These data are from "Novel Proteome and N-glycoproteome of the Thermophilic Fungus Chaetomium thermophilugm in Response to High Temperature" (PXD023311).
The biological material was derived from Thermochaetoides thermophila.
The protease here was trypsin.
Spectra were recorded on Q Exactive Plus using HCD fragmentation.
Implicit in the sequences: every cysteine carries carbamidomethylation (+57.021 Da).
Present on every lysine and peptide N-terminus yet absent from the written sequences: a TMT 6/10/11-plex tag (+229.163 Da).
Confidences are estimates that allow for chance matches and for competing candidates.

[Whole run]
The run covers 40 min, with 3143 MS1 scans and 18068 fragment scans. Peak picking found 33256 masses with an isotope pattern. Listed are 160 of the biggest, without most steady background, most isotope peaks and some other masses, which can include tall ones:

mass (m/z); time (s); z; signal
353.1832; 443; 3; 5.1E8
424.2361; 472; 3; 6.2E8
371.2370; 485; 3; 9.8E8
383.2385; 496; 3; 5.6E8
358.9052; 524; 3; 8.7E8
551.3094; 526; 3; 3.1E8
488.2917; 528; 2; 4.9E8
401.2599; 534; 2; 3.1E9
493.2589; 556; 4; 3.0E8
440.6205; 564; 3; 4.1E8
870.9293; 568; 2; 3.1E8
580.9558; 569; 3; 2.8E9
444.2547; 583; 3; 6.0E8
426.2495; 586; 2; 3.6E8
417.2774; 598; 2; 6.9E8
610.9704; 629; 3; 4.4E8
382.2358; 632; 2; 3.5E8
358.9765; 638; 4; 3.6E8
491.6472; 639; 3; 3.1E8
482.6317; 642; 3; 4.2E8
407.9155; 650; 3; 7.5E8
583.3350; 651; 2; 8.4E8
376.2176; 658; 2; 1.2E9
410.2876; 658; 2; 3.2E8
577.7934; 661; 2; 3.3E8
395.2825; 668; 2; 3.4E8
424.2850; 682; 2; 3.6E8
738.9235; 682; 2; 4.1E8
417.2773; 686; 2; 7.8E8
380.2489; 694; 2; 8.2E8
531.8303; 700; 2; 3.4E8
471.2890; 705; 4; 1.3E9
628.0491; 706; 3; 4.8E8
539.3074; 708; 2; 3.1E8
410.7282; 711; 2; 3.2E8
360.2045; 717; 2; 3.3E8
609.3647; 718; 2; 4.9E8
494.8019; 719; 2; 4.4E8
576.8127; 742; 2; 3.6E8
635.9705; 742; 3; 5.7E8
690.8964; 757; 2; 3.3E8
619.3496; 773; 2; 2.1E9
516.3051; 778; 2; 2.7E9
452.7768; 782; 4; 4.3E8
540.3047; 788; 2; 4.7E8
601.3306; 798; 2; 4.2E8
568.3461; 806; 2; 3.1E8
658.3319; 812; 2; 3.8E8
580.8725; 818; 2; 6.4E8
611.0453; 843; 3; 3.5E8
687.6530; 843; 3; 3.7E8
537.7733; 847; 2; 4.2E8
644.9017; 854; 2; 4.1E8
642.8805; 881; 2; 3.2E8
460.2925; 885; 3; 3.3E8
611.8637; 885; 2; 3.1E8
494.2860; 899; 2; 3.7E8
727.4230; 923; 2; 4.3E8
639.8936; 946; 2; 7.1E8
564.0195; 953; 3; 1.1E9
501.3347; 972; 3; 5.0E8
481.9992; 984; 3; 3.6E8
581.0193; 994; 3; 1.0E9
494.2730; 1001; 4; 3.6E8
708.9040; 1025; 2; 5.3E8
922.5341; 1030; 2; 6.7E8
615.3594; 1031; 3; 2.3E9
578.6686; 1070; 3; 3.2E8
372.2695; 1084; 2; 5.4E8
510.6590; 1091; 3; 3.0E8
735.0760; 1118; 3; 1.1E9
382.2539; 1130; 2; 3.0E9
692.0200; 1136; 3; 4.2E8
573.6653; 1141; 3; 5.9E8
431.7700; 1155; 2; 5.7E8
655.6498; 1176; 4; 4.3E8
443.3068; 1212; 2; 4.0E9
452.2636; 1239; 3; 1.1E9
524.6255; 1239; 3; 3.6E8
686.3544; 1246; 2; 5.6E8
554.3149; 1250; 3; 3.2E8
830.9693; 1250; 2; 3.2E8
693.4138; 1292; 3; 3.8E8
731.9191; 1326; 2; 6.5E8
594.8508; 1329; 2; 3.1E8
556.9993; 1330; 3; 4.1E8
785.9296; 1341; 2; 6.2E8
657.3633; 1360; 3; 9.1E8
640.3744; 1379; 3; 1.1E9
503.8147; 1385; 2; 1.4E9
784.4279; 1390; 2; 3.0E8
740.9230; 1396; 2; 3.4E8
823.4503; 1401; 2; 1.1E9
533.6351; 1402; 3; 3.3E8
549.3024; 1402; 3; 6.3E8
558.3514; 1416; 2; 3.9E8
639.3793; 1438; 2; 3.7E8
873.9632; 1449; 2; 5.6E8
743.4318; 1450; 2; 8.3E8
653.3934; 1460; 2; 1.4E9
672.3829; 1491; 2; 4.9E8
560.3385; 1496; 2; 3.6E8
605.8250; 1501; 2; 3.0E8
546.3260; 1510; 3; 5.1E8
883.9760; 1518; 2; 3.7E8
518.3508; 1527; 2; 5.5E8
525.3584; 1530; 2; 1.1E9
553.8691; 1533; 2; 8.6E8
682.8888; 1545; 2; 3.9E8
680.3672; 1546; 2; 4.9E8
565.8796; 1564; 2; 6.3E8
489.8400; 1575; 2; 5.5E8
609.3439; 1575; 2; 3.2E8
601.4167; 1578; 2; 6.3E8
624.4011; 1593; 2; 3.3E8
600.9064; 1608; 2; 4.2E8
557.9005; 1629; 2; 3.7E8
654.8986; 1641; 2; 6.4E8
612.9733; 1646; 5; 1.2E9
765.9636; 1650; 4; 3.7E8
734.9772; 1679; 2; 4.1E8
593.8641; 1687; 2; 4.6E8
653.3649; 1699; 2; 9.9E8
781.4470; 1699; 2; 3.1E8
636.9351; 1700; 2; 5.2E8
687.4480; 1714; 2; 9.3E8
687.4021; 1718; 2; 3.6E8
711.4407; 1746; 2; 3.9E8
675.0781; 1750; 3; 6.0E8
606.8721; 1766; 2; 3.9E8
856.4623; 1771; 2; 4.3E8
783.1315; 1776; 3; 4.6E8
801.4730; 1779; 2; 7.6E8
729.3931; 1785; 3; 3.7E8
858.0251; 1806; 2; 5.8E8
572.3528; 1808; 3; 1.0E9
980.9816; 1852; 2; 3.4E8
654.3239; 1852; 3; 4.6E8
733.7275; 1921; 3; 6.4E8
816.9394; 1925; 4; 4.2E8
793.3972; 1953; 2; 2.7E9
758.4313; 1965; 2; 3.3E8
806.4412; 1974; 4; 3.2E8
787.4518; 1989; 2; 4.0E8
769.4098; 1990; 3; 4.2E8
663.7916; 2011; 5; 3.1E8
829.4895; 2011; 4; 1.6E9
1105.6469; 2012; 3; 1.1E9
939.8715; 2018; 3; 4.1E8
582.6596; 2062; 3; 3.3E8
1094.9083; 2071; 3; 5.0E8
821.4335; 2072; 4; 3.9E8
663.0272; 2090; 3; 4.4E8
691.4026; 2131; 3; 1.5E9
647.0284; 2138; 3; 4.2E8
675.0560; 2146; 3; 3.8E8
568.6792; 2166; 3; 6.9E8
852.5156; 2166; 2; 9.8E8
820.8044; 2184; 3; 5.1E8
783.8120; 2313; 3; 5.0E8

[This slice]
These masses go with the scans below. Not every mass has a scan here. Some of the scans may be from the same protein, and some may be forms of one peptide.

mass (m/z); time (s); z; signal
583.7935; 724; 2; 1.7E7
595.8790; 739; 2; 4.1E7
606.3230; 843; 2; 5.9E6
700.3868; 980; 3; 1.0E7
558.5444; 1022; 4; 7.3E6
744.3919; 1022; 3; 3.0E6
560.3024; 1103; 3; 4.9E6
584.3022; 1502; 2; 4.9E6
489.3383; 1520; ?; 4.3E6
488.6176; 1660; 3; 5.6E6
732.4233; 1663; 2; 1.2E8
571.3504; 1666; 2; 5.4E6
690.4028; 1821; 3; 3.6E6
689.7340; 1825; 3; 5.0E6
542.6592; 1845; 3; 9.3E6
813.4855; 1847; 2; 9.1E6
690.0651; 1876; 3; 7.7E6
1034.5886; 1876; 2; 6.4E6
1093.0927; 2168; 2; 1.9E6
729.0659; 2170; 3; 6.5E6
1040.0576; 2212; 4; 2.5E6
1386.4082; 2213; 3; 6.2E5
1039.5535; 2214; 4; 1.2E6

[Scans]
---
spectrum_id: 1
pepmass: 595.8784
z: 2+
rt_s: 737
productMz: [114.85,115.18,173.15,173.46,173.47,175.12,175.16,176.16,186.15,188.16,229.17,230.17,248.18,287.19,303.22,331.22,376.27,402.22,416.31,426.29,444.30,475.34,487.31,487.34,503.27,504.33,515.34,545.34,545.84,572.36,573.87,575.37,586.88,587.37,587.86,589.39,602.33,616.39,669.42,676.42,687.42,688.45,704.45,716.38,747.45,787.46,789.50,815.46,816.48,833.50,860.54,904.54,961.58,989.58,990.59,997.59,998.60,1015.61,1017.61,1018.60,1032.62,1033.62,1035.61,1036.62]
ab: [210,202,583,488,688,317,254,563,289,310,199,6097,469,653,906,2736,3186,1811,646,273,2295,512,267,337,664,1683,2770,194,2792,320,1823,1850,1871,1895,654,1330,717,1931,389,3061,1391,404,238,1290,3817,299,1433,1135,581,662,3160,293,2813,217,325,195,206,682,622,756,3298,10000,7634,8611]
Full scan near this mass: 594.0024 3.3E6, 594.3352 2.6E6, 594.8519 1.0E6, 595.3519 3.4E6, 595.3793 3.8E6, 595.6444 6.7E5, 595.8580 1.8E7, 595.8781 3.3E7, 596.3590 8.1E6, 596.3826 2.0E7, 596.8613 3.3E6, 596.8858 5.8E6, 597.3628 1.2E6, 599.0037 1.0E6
Ranked matches:
1. TLATAQK (99%)
Explained peaks:
ion	m/z
tag ion	230.17
a1	303.22
b1	331.22
y1	376.27
a2	416.31
b2-H2O	426.29
b2	444.30
y2-NH3	487.31
a3	487.34
y2	504.33
b3	515.34
y3	575.37
parent-H2O++	586.88
parent-H2O++ isotope	587.37
b4	616.39
b5-H2O	669.42
y4	676.42
b5	687.42
y5	747.45
y6	860.54

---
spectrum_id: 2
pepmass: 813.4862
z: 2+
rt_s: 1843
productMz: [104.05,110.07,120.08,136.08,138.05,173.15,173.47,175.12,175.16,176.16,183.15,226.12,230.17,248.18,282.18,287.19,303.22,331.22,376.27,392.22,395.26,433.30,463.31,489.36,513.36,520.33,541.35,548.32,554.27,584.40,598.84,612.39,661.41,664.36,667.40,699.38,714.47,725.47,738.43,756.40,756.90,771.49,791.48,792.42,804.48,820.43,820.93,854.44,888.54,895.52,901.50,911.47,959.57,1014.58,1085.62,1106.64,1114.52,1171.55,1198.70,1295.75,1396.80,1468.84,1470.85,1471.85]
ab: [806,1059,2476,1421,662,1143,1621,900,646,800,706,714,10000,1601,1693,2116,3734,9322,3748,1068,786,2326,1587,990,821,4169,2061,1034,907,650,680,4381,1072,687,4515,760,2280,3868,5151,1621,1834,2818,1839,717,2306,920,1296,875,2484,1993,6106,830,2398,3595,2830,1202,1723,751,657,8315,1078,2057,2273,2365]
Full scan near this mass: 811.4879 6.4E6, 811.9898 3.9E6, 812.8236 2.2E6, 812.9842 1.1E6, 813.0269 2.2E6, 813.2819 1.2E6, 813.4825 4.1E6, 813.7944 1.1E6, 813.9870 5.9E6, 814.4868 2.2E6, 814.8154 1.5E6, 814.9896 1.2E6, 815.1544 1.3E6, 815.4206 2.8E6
Ranked matches:
1. TPLALYAFGSK (99%)
Explained peaks:
ion	m/z
Imm-F	120.08
Imm-Y	136.08
tag ion	230.17
internal PLA	282.18
a1	303.22
b1	331.22
y1	376.27
internal PLAL	395.26
y2	463.31
a3	513.36
y3	520.33
b3	541.35
a4	584.40
b4	612.39
y4	667.40
b5	725.47
y5	738.43
parent-H2O++	804.48
b6	888.54
y6	901.50
b7	959.57
y7	1014.58
y8	1085.62
b8	1106.64
y9	1198.70
y10	1295.75

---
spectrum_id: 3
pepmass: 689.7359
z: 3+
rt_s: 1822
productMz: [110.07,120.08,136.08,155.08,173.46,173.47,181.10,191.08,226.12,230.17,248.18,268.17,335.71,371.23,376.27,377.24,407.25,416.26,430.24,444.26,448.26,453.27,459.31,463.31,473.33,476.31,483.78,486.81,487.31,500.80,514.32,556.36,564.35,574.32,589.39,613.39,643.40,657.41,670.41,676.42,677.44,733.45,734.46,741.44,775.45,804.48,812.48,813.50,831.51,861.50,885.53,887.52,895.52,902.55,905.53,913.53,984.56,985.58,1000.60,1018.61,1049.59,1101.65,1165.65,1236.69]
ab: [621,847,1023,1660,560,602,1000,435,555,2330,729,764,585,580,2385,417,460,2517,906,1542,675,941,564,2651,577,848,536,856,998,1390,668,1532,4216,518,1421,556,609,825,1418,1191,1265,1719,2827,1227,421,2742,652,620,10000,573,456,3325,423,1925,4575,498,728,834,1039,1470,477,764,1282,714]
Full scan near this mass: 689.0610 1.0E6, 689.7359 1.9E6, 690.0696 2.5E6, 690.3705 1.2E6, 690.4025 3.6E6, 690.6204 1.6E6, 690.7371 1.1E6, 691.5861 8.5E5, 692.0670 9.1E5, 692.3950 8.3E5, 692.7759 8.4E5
Ranked matches:
1. FVLSGATLM[+15.9949]APGLTSK (99%)
Explained peaks:
ion	m/z
Imm-F	120.08
internal PG	155.08
internal APG	226.12
tag ion	230.17
internal PGL	268.17
y1	376.27
b1	377.24
y6-H2O++	407.25
y6++	416.26
y2	463.31
b2	476.31
y3	564.35
b3	589.39
b4	676.42
y4	677.44
b5	733.45
y5	734.46
b6	804.48
y6-H2O	813.50
y6	831.51
y7-NH3	885.53
b7-H2O	887.52
y7	902.55
b7	905.53
y8-CH4SO	985.58
b8-H2O	1000.60
b8	1018.61
y8	1049.59
b9-CH4SO	1101.65
b9	1165.65
b10	1236.69

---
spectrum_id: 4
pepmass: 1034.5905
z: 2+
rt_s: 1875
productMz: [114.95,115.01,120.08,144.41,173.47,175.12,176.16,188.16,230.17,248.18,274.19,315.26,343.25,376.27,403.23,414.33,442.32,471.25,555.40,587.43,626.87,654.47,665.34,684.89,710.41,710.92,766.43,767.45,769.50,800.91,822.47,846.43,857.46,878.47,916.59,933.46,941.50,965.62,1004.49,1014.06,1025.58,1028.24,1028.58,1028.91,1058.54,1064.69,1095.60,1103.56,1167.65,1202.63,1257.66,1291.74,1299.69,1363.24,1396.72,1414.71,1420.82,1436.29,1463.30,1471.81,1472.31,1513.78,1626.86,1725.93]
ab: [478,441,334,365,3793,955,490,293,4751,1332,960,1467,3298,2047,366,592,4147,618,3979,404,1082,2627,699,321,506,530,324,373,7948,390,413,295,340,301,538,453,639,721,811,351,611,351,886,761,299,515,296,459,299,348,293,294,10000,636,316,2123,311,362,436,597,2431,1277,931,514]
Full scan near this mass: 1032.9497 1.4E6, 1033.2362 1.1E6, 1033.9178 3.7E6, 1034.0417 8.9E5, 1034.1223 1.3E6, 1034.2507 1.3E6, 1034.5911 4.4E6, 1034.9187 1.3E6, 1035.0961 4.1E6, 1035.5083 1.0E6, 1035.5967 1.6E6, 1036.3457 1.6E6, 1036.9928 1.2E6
Ranked matches:
1. LVLVDPVVASNVTEEVR (99%)
Explained peaks:
ion	m/z
y1	175.12
tag ion	230.17
y2	274.19
a1	315.26
b1	343.25
y3	403.23
a2	414.33
b2	442.32
b3	555.40
b4	654.47
b5	769.50
y7	846.43
y8	933.46
b7	965.62
y9	1004.49
parent-H2O++	1025.58
b8	1064.69
y10	1103.56
y11	1202.63
y12	1299.69
y13	1414.71
y14	1513.78
y15	1626.86
y16	1725.93

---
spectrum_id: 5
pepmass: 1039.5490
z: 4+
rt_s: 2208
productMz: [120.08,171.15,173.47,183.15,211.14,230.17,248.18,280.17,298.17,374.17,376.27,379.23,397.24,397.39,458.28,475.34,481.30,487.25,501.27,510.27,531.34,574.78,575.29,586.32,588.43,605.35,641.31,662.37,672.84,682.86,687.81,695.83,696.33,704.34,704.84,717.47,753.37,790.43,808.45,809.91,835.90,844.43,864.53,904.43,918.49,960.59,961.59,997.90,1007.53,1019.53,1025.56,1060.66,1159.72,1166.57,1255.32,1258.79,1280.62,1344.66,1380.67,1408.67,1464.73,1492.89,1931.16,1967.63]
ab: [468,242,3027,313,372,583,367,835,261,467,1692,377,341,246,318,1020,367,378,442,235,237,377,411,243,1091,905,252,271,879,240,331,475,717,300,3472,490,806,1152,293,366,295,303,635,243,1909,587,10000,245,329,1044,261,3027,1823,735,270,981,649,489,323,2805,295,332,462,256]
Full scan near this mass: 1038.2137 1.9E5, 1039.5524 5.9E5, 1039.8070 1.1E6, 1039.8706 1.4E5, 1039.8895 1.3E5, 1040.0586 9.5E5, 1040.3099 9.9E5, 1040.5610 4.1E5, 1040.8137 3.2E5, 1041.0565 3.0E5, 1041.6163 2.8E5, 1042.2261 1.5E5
Ranked matches:
1. DLFGQQTM[+15.9949]NQPLSVLTGASAGATESFVVVPFELVK (90%)
Explained peaks:
ion	m/z
Imm-F	120.08
internal PL-CO	183.15
internal PL	211.14
tag ion	230.17
internal PLS-H2O	280.17
internal PLS	298.17
internal PFE	374.17
y1	376.27
internal PLSV	397.24
b2	458.28
y2	475.34
y6++	481.30
internal PFEL	487.25
internal PFELV	586.32
y3	588.43
b3	605.35
b4	662.37
y4	717.47
b5	790.43
y5	864.53
b6	918.49
y6	961.59
b7	1019.53
y7	1060.66
y8	1159.72
b8	1166.57
y9	1258.79
b9	1280.62
a10	1380.67
b10	1408.67
y11	1492.89

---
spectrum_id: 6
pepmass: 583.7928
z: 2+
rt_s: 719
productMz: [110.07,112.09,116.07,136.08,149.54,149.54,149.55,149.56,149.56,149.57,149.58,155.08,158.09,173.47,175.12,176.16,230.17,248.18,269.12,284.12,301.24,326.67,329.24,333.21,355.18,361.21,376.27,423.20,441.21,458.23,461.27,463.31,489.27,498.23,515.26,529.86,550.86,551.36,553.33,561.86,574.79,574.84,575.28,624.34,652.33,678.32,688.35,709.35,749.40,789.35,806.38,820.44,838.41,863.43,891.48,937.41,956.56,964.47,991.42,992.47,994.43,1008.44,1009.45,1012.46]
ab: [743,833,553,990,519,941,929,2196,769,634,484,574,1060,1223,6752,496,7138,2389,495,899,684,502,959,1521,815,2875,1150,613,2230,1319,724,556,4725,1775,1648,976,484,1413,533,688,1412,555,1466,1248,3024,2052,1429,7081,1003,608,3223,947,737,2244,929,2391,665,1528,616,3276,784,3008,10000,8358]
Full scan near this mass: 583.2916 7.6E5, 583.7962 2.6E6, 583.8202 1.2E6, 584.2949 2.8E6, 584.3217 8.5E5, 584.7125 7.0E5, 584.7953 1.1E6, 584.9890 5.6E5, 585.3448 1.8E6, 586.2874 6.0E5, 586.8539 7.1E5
Ranked matches:
1. MQYGPGER (99%)
Explained peaks:
ion	m/z
Imm-R-NH3	112.09
Imm-Y	136.08
internal GP	155.08
y1-NH3	158.09
y1	175.12
tag ion	230.17
internal PGE	284.12
a1	333.21
b1	361.21
y4-NH3	441.21
y4	458.23
a2	461.27
b2	489.27
y5-NH3	498.23
y5	515.26
parent-H2O++	574.79
parent-NH3++	575.28
a3	624.34
b3	652.33
y6	678.32
b4	709.35
y7-NH3	789.35
y7	806.38
b6	863.43
a7	964.47
b7	992.47

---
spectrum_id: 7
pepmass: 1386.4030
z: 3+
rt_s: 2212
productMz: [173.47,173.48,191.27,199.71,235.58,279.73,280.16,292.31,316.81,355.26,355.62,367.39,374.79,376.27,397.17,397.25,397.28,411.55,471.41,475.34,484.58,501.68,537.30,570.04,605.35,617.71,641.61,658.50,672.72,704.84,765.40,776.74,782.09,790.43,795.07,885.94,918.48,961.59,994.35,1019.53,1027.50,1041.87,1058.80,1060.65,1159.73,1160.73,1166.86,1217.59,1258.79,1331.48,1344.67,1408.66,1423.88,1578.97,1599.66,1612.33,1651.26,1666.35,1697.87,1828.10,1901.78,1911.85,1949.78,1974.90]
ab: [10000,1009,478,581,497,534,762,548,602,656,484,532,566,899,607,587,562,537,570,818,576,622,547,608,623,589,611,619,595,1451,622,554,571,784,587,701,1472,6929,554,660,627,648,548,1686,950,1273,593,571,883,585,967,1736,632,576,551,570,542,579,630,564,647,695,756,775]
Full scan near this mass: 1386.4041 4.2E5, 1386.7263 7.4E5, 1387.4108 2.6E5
Ranked matches:
1. DLFGQQTM[+15.9949]NQPLSVLTGASAGATESFVVVPFELVK at M+2 (90%)
Explained peaks:
ion	m/z
y1	376.27
y2	475.34
b3	605.35
b5	790.43
b6	918.48
y6	961.59
b7	1019.53
y7	1060.65
y8	1159.73
y8 isotope	1160.73
y9	1258.79
b10-CH4SO	1344.67
b10	1408.66

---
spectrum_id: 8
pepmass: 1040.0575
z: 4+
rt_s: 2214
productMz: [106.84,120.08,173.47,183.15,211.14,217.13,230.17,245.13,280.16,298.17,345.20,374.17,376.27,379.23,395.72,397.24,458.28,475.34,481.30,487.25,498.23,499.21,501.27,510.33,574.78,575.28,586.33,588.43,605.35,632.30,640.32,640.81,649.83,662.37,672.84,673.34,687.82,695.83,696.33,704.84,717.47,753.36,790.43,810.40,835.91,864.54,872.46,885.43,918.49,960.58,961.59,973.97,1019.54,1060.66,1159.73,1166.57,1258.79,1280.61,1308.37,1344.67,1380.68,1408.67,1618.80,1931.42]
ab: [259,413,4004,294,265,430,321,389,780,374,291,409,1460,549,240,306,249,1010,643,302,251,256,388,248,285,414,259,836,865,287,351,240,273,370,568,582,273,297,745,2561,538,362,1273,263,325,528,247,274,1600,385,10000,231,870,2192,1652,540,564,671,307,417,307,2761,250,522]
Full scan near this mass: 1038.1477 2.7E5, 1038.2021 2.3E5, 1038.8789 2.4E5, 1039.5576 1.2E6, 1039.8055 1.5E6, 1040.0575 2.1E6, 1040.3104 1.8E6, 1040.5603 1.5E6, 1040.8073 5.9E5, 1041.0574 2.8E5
Ranked matches:
1. DLFGQQTM[+15.9949]NQPLSVLTGASAGATESFVVVPFELVK at M+2 (99%)
Explained peaks:
ion	m/z
Imm-F	120.08
internal PL-CO	183.15
internal PL	211.14
internal PF-CO	217.13
tag ion	230.17
internal PF	245.13
internal PLS-H2O	280.16
internal PLS	298.17
b1	345.20
internal PFE	374.17
y1	376.27
internal PLSV	397.24
b2	458.28
y2	475.34
y6++	481.30
internal PFEL	487.25
internal PLSVL	510.33
internal PFELV	586.33
y3	588.43
b3	605.35
b4	662.37
y4	717.47
b5	790.43
y5	864.54
b6	918.49
y6	961.59
b7	1019.54
y7	1060.66
y8	1159.73
b8	1166.57
y9	1258.79
b9	1280.61
b10-CH4SO	1344.67
a10	1380.68
b10	1408.67
b12	1618.80

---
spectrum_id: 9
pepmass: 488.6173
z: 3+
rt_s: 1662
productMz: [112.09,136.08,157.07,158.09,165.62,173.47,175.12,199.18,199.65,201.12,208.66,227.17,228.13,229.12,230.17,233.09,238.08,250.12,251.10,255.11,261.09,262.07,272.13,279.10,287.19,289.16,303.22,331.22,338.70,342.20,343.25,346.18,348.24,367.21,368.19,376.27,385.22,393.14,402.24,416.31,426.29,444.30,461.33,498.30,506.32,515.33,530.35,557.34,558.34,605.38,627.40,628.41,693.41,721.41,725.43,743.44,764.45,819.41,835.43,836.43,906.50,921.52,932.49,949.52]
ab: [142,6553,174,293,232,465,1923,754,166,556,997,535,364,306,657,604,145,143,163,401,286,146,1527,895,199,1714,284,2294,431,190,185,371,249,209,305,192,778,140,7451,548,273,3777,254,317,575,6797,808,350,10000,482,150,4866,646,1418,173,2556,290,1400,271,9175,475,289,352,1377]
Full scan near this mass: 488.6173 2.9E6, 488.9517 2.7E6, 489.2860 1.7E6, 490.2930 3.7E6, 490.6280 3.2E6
Ranked matches:
1. TINYDLLLNR (99%)
Explained peaks:
ion	m/z
Imm-R-NH3	112.09
Imm-Y	136.08
y1-NH3	158.09
y1	175.12
internal LL-CO	199.18
internal DL-CO	201.12
internal LL	227.17
internal IN	228.13
internal DL	229.12
tag ion	230.17
internal YD-CO	251.10
y2-NH3	272.13
internal YD	279.10
y2	289.16
a1	303.22
b1	331.22
internal DLL	342.20
y3-NH3	385.22
internal NYD	393.14
y3	402.24
a2	416.31
b2-H2O	426.29
b2	444.30
y4-NH3	498.30
y4	515.33
a3	530.35
b3	558.34
y5	628.41
a4	693.41
b4	721.41
y6-H2O	725.43
y6	743.44
b5-NH3	819.41
b5	836.43
y7	906.50
a6	921.52
b6-NH3	932.49
b6	949.52

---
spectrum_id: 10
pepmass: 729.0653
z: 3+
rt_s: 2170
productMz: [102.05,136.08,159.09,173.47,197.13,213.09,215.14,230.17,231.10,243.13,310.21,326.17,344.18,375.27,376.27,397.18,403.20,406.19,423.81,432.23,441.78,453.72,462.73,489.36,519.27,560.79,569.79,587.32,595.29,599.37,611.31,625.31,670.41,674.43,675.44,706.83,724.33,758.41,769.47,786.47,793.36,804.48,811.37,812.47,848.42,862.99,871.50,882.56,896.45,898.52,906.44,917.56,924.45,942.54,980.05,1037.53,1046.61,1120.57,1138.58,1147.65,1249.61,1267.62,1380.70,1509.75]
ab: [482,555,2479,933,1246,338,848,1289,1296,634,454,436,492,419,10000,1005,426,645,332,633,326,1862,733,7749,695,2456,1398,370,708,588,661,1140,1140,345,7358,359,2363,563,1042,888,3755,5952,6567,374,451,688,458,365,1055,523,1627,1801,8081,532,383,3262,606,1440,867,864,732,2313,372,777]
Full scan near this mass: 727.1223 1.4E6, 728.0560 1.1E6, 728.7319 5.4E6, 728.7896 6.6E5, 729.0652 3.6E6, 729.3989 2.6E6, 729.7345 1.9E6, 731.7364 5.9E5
Ranked matches:
1. SDYESLLTEIEWLK at M+1 (99%)
Explained peaks:
ion	m/z
Imm-E	102.05
Imm-Y	136.08
Imm-W	159.09
internal LT-H2O	197.13
internal TE-H2O	213.09
internal LT	215.14
tag ion	230.17
internal TE	231.10
internal EI	243.13
internal LTE-H2O	326.17
internal LTE	344.18
y1	376.27
b2	432.23
y2	489.36
b3	595.29
y3	675.44
b4	724.33
y4-H2O	786.47
b5-H2O	793.36
y4	804.48
b5	811.37
a6	896.45
b6-H2O	906.44
y5	917.56
b6	924.45
b7	1037.53
y6	1046.61
b8-H2O	1120.57
b8	1138.58
y7	1147.65
b9-H2O	1249.61
b9	1267.62
b10	1380.70
b11	1509.75

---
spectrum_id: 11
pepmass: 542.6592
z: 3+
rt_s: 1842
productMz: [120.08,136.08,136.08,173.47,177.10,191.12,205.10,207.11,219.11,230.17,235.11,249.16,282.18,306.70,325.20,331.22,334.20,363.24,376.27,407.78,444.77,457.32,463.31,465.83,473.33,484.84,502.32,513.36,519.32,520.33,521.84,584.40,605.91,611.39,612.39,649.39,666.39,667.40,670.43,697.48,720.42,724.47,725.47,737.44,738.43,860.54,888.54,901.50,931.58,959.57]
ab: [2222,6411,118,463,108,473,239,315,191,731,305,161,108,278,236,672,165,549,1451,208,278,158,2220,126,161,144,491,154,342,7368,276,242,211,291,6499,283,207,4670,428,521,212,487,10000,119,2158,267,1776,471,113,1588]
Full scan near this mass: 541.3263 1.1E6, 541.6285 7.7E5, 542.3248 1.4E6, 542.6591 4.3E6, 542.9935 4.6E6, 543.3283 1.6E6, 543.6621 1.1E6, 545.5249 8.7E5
The same neutral mass as scan 2, at another charge and at about the same time. The peaks in common include that scan's b6, b7, y1, y2, y3, y4, y5 and y6.
Ranked matches:
1. TPLALYAFGSK (99%)
Explained peaks:
ion	m/z
Imm-F	120.08
Imm-Y	136.08
internal FG-CO	177.10
internal AF-CO	191.12
internal FG	205.10
internal YA-CO	207.11
internal AF	219.11
tag ion	230.17
internal YA	235.11
internal PLA	282.18
y4-H2O++	325.20
b1	331.22
y4++	334.20
y1	376.27
y2	463.31
y3-H2O	502.32
a3	513.36
y3	520.33
a4	584.40
b4	612.39
y4-H2O	649.39
y4	667.40
a5	697.48
y5-H2O	720.42
b5	725.47
y5	738.43
a6	860.54
b6	888.54
y6	901.50
a7	931.58
b7	959.57

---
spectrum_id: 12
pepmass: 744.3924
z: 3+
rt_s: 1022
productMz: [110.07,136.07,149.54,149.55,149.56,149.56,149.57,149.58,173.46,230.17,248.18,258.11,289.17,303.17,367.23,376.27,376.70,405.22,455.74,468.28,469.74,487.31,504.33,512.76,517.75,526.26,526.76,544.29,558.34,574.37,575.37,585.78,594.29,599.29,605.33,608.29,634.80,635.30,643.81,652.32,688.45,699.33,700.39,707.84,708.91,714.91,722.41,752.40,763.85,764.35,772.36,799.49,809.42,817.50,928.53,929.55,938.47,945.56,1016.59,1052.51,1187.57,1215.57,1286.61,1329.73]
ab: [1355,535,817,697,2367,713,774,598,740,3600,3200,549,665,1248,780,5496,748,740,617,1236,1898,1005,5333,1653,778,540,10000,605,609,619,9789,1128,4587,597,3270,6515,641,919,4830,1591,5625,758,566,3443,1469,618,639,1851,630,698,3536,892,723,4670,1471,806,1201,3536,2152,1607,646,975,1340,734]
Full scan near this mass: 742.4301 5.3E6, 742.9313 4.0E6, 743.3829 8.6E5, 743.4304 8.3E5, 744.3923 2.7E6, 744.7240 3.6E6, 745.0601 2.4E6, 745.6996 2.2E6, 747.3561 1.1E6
Ranked matches:
1. HTHFGENYAQELAQK (99%)
Explained peaks:
ion	m/z
Imm-H	110.07
Imm-Y	136.07
tag ion	230.17
internal QE	258.11
b3++	303.17
b1	367.23
y1	376.27
b4++	376.70
b5++	405.22
b2	468.28
b6++	469.74
y2-NH3	487.31
y2	504.33
b7-H2O++	517.75
b7++	526.76
y3-NH3	558.34
y3	575.37
b8-H2O++	599.29
b3	605.33
b8++	608.29
b9-H2O++	634.80
b9-NH3++	635.30
b9++	643.81
y4	688.45
b10-NH3++	699.33
b10++	707.84
b4	752.40
b11-NH3++	763.85
b11-NH3++ isotope	764.35
b11++	772.36
y5-H2O	799.49
b5	809.42
y5	817.50
y6-NH3	928.53
b6	938.47
y6	945.56
y7	1016.59
b7	1052.51
a8	1187.57
b8	1215.57
b9	1286.61

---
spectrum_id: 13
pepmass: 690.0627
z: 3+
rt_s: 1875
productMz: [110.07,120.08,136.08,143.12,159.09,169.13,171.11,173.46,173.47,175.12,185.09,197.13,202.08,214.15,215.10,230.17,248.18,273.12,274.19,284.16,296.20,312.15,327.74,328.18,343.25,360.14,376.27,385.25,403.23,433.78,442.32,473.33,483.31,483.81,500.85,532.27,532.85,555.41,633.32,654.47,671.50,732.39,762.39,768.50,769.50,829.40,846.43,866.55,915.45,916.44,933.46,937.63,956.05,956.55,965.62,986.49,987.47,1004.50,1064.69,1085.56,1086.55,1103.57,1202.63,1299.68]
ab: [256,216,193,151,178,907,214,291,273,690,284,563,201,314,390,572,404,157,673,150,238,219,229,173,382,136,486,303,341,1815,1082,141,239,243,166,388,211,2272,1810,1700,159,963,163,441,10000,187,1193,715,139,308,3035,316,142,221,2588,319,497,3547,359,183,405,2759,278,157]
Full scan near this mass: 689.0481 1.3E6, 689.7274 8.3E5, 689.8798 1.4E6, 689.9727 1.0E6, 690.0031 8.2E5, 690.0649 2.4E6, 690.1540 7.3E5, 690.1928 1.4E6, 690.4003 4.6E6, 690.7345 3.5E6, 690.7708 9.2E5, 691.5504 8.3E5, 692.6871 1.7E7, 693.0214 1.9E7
Same neutral mass as scan 4, in a different charge state and at about the same time. Recurring here: scan 4's y2, y3, y7, y8, y9, y10, y11 and y12.
Ranked matches:
1. LVLVDPVVASNVTEEVR (99%)
Explained peaks:
ion	m/z
internal VA-CO	143.12
internal PV-CO	169.13
internal VA	171.11
y1	175.12
internal PV	197.13
internal SN	202.08
internal VD	215.10
tag ion	230.17
internal ASN	273.12
y2	274.19
internal PVV	296.20
internal VDP	312.15
internal LVD	328.18
b1	343.25
internal TEE	360.14
y3	403.23
b2	442.32
y4	532.27
b3	555.41
y5	633.32
b4	654.47
y6	732.39
b5	769.50
y7-NH3	829.40
y7	846.43
b6	866.55
y8-H2O	915.45
y8-NH3	916.44
y8	933.46
a7	937.63
b7	965.62
y9-H2O	986.49
y9-NH3	987.47
y9	1004.50
b8	1064.69
y10-H2O	1085.56
y10-NH3	1086.55
y10	1103.57
y11	1202.63
y12	1299.68

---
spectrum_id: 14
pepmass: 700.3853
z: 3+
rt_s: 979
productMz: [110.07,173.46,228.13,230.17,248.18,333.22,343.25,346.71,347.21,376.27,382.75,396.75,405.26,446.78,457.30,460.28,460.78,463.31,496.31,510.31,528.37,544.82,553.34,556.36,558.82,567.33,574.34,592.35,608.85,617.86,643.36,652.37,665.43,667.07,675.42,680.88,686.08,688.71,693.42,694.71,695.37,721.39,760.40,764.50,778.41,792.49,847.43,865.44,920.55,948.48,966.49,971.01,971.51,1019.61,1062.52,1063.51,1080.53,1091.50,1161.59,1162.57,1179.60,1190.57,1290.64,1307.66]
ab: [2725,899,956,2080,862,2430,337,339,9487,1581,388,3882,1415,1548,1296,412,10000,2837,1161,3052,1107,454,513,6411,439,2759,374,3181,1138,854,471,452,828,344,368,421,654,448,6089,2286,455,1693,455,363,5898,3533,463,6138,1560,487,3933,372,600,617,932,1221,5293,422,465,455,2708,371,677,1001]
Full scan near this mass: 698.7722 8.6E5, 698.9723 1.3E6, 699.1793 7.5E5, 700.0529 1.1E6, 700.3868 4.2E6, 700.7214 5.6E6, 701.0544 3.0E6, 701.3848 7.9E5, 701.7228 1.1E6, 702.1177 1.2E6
Ranked matches:
1. INVHVQVNTSGEESK (99%)
Explained peaks:
ion	m/z
Imm-H	110.07
internal VQ	228.13
tag ion	230.17
b1	343.25
b4++	347.21
y1	376.27
b5++	396.75
b2	457.30
b6++	460.78
y2	463.31
b7++	510.31
a3	528.37
b3	556.36
b8-NH3++	558.82
b8++	567.33
y3-H2O	574.34
y3	592.35
b9-H2O++	608.85
b9++	617.86
b10-H2O++	652.37
a4	665.43
b11-H2O++	680.88
b4	693.42
parent-NH3+++	694.71
y4	721.39
y5-H2O	760.40
a5	764.50
y5	778.41
b5	792.49
y6-H2O	847.43
y6	865.44
b6	920.55
y7-H2O	948.48
y7	966.49
b7	1019.61
y8-H2O	1062.52
y8-NH3	1063.51
y8	1080.53
y9-H2O	1161.59
y9-NH3	1162.57
y9	1179.60
y10-NH3	1290.64
y10	1307.66

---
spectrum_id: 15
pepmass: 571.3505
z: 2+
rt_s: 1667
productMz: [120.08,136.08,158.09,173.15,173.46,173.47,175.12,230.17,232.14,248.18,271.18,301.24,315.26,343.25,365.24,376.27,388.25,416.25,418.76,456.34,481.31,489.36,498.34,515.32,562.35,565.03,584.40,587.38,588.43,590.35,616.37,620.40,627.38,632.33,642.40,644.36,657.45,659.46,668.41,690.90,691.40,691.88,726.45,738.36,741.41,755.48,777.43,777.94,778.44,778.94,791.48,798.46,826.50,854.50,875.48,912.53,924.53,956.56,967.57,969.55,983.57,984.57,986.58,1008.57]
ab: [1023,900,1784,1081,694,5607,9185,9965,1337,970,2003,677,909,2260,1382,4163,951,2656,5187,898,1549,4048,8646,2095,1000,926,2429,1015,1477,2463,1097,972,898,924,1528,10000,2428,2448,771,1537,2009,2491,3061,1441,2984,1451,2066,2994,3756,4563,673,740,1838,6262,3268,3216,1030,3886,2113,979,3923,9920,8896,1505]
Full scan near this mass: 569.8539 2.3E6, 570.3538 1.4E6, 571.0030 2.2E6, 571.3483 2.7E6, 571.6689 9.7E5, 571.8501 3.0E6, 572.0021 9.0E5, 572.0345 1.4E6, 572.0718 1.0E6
Ranked matches:
1. WVEPLLR (99%)
Explained peaks:
ion	m/z
y1-NH3	158.09
y1	175.12
tag ion	230.17
y2-NH3	271.18
a1	388.25
b1	416.25
y4-NH3	481.31
y4	498.34
b2	515.32
a3	616.37
y5	627.38
b3	644.36
y6	726.45
b4	741.41
a5	826.50
b5	854.50
b6	967.57

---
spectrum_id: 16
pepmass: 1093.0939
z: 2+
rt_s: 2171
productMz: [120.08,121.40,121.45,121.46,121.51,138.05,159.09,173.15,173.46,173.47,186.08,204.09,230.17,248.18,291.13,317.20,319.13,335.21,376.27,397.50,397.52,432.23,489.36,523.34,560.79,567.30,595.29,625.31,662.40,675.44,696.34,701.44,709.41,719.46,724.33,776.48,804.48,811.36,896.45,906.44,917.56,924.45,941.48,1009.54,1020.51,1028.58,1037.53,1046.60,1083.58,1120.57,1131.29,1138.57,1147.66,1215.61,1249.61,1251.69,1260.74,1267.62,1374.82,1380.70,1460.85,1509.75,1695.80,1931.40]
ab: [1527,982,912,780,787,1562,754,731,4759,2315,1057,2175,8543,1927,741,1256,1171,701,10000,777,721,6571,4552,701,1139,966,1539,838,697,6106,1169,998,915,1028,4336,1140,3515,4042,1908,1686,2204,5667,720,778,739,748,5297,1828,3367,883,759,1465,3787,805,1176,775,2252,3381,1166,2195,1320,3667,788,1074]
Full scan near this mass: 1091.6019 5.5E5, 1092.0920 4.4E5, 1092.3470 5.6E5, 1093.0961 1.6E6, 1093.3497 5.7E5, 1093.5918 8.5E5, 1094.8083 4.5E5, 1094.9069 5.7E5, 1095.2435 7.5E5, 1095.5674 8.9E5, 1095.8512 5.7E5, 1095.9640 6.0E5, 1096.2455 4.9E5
Ranked matches:
1. SDYESLLTEIEWLK at M+1 (99%)
Explained peaks:
ion	m/z
Imm-W	159.09
tag ion	230.17
b1	317.20
y1	376.27
b2	432.23
y2	489.36
a3	567.30
b3	595.29
y3	675.44
a4	696.34
b4	724.33
y4	804.48
b5	811.36
a6	896.45
b6-H2O	906.44
y5	917.56
b6	924.45
a7	1009.54
y6-H2O	1028.58
b7	1037.53
y6	1046.60
parent-H2O++	1083.58
b8-H2O	1120.57
b8	1138.57
y7	1147.66
b9-H2O	1249.61
y8	1260.74
b9	1267.62
b10	1380.70
y10	1460.85
b11	1509.75

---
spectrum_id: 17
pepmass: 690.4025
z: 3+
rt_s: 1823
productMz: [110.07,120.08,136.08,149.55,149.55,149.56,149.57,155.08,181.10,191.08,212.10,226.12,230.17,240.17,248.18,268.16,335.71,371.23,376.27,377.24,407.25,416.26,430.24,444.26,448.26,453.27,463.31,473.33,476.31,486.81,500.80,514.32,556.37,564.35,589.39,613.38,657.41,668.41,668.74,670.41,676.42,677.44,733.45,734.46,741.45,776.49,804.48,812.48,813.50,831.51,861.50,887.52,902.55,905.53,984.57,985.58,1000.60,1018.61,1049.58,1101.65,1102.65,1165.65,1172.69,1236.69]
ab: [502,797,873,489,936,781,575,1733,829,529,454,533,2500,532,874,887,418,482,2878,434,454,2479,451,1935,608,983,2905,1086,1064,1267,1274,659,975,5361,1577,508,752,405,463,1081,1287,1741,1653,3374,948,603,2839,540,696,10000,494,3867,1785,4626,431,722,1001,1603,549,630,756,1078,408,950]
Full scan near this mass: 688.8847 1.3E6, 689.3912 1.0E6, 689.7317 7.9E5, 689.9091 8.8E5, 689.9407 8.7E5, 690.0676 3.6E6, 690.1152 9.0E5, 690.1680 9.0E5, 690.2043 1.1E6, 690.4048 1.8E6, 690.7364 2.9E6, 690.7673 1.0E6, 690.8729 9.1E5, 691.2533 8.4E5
Ranked matches:
1. FVLSGATLM[+15.9949]APGLTSK at M+2 (99%)
Explained peaks:
ion	m/z
Imm-F	120.08
internal PG	155.08
internal APG	226.12
tag ion	230.17
internal PGL	268.16
y1	376.27
b1	377.24
y6-H2O++	407.25
y6++	416.26
y2	463.31
b2	476.31
y3	564.35
b3	589.39
b4	676.42
y4	677.44
b5	733.45
y5	734.46
a6	776.49
b6	804.48
y6-H2O	813.50
y6	831.51
b7-H2O	887.52
y7	902.55
b7	905.53
y8-CH4SO	985.58
b8-H2O	1000.60
b8	1018.61
y8	1049.58
b9-CH4SO	1101.65
b9-CH4SO isotope	1102.65
b9	1165.65
b10-CH4SO	1172.69
b10	1236.69

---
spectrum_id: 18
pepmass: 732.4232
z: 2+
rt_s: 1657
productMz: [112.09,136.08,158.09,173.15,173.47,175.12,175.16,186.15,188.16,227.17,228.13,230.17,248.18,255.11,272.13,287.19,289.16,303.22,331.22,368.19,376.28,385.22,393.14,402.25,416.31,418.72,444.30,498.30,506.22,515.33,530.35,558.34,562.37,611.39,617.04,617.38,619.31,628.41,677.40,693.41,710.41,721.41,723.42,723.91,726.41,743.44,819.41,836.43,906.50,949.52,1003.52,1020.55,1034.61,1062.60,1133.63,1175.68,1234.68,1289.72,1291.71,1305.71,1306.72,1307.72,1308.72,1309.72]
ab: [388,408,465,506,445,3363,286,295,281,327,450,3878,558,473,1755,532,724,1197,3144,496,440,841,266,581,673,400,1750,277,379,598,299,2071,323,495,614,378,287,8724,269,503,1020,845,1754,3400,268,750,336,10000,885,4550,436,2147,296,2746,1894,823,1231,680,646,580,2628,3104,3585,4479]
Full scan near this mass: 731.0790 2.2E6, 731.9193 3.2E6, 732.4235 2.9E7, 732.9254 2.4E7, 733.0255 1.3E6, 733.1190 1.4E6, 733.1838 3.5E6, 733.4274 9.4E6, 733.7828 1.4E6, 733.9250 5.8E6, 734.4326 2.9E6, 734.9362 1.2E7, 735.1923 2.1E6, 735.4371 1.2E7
Same neutral mass as scan 9, in a different charge state and at about the same time. The peaks in common include that scan's b6, y1, y2, y3, y4, y5, y6 and y7.
Ranked matches:
1. TINYDLLLNR (99%)
Explained peaks:
ion	m/z
Imm-R-NH3	112.09
Imm-Y	136.08
y1-NH3	158.09
y1	175.12
internal LL	227.17
internal IN	228.13
tag ion	230.17
y2-NH3	272.13
y2	289.16
a1	303.22
b1	331.22
y3-NH3	385.22
internal NYD	393.14
y3	402.25
a2	416.31
b2	444.30
y4-NH3	498.30
internal INYD	506.22
y4	515.33
a3	530.35
b3	558.34
y5-NH3	611.39
y5	628.41
a4	693.41
b4	721.41
parent-H2O++	723.42
parent-NH3++	723.91
y6-NH3	726.41
y6	743.44
b5-NH3	819.41
b5	836.43
y7	906.50
b6	949.52
y8-NH3	1003.52
y8	1020.55
a7	1034.61
b7	1062.60
y9	1133.63
b8	1175.68

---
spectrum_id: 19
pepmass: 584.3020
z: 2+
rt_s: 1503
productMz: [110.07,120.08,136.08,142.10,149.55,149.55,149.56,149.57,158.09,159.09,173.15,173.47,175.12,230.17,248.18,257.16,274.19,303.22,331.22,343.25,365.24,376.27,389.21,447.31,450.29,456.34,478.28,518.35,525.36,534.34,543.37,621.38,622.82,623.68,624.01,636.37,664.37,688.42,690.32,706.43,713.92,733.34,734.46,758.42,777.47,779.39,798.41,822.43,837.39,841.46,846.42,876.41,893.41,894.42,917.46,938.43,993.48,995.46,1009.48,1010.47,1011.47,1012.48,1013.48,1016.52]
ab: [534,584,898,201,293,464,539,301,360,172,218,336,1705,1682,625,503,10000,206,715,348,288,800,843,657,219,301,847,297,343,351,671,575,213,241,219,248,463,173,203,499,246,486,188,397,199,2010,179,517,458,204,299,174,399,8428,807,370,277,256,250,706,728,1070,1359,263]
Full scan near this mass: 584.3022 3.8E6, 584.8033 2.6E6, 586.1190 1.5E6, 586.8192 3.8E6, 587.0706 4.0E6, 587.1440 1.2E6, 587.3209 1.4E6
Ranked matches:
1. TFWDDVR (99%)
Explained peaks:
ion	m/z
Imm-F	120.08
y1-NH3	158.09
Imm-W	159.09
y1	175.12
tag ion	230.17
y2-NH3	257.16
y2	274.19
a1	303.22
b1	331.22
y3	389.21
a2	450.29
b2	478.28
a3	636.37
b3	664.37
y5	690.32
b4	779.39
y6	837.39
b5-H2O	876.41
b5	894.42
b6	993.48

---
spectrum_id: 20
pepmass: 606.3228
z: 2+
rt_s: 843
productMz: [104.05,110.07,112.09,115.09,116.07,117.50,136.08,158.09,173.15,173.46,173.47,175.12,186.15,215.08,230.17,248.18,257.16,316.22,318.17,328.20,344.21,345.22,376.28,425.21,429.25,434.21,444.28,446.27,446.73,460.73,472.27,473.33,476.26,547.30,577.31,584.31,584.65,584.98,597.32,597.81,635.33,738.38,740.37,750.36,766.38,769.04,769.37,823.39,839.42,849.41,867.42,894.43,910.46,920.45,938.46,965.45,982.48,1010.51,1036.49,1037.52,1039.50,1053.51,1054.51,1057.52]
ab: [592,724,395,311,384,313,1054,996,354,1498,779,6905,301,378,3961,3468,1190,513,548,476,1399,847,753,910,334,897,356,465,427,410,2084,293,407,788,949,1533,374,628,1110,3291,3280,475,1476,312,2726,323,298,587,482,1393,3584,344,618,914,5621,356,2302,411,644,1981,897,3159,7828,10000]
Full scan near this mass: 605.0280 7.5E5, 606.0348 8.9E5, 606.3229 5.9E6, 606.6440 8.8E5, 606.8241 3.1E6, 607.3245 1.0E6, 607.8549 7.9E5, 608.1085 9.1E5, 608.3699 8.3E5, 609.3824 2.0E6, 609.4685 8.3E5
Ranked matches:
1. NQYMTAVR (99%)
Explained peaks:
ion	m/z
Imm-M	104.05
Imm-R-NH3	112.09
Imm-Y	136.08
y1-NH3	158.09
y1	175.12
tag ion	230.17
y2-NH3	257.16
a1	316.22
y3-NH3	328.20
b1	344.21
y3	345.22
y4-NH3	429.25
a2	444.28
y4	446.27
b2	472.27
y5	577.31
parent-H2O++	597.32
parent-NH3++	597.81
b3	635.33
a4	738.38
y6	740.37
b4	766.38
a5	839.42
b5-H2O	849.41
b5	867.42
a6	910.46
b6-H2O	920.45
b6	938.46
b7	1037.52

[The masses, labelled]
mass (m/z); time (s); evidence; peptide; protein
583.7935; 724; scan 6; MQYGPGER; Saccharopine dehydrogenase [NADP(+), L-glutamate-forming] (G0SGC1)
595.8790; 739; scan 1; TLATAQK; Saccharopine dehydrogenase [NADP(+), L-glutamate-forming] (G0SGC1)
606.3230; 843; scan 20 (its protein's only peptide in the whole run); NQYMTAVR; Tetratricopeptide repeat and J domain-containing co-chaperone DNJ1 (G0SAZ2) (rests on one peptide)
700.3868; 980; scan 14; INVHVQVNTSGEESK; Pyridoxal phosphate homeostasis protein (G0RYP2)
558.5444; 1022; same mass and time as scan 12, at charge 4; HTHFGENYAQELAQK; Pyridoxal phosphate homeostasis protein (G0RYP2)
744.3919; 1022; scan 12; HTHFGENYAQELAQK; Pyridoxal phosphate homeostasis protein (G0RYP2)
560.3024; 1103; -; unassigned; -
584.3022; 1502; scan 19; TFWDDVR; Very long-chain fatty acid transport protein (G0SAT4)
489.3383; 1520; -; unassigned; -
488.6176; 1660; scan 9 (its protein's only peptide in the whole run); TINYDLLLNR; Initiation factor 2 beta-like protein (G0SDC3) (rests on one peptide)
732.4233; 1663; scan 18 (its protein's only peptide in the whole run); TINYDLLLNR; Initiation factor 2 beta-like protein (G0SDC3) (rests on one peptide)
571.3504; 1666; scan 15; WVEPLLR; Aldehyde dehydrogenase (G0S999)
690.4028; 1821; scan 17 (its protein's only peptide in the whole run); FVLSGATLM[+15.9949]APGLTSK at M+2; Translation machinery-associated protein 20 (G0S4J5) (rests on one peptide)
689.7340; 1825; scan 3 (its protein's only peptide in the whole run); FVLSGATLM[+15.9949]APGLTSK; Translation machinery-associated protein 20 (G0S4J5) (rests on one peptide)
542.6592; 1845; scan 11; TPLALYAFGSK; Aldehyde dehydrogenase (G0S999)
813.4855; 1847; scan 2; TPLALYAFGSK; Aldehyde dehydrogenase (G0S999)
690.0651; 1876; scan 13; LVLVDPVVASNVTEEVR; Very long-chain fatty acid transport protein (G0SAT4)
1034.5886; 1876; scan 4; LVLVDPVVASNVTEEVR; Very long-chain fatty acid transport protein (G0SAT4)
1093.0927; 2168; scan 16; SDYESLLTEIEWLK at M+1; Aldehyde dehydrogenase (G0S999)
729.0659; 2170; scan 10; SDYESLLTEIEWLK at M+1; Aldehyde dehydrogenase (G0S999)
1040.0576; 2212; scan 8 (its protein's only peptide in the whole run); DLFGQQTM[+15.9949]NQPLSVLTGASAGATESFVVVPFELVK at M+2; Putative mitochondrial 2-oxodicarboxylate carrier protein (G0SAH7) (rests on one peptide)
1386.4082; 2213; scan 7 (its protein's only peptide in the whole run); DLFGQQTM[+15.9949]NQPLSVLTGASAGATESFVVVPFELVK at M+2; Putative mitochondrial 2-oxodicarboxylate carrier protein (G0SAH7) (rests on one peptide)
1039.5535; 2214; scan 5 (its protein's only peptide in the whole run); DLFGQQTM[+15.9949]NQPLSVLTGASAGATESFVVVPFELVK; Putative mitochondrial 2-oxodicarboxylate carrier protein (G0SAH7) (rests on one peptide)

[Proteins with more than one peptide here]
- Scans 1 and 6: 2 peptides of Saccharopine dehydrogenase [NADP(+), L-glutamate-forming] (CTHT_0065790, G0SGC1, Chaetomium thermophilum). These scans cover residues 38-44 and 351-358 of its 450 residues.
- Scans 2, 10, 11, 15 and 16: 3 peptides of Aldehyde dehydrogenase (CTHT_0045070, G0S999, Chaetomium thermophilum). These scans cover residues 65-78, 376-386 and 449-455 of its 508 residues.
- Scans 4, 13 and 19: 2 peptides of Very long-chain fatty acid transport protein (CTHT_0047700, G0SAT4, Chaetomium thermophilum). These scans cover residues 155-171 and 289-295 of its 642 residues.
- Scans 12 and 14: 2 peptides of Pyridoxal phosphate homeostasis protein (CTHT_0007390, G0RYP2, Chaetomium thermophilum). These scans cover residues 62-76 and 138-152 of its 263 residues.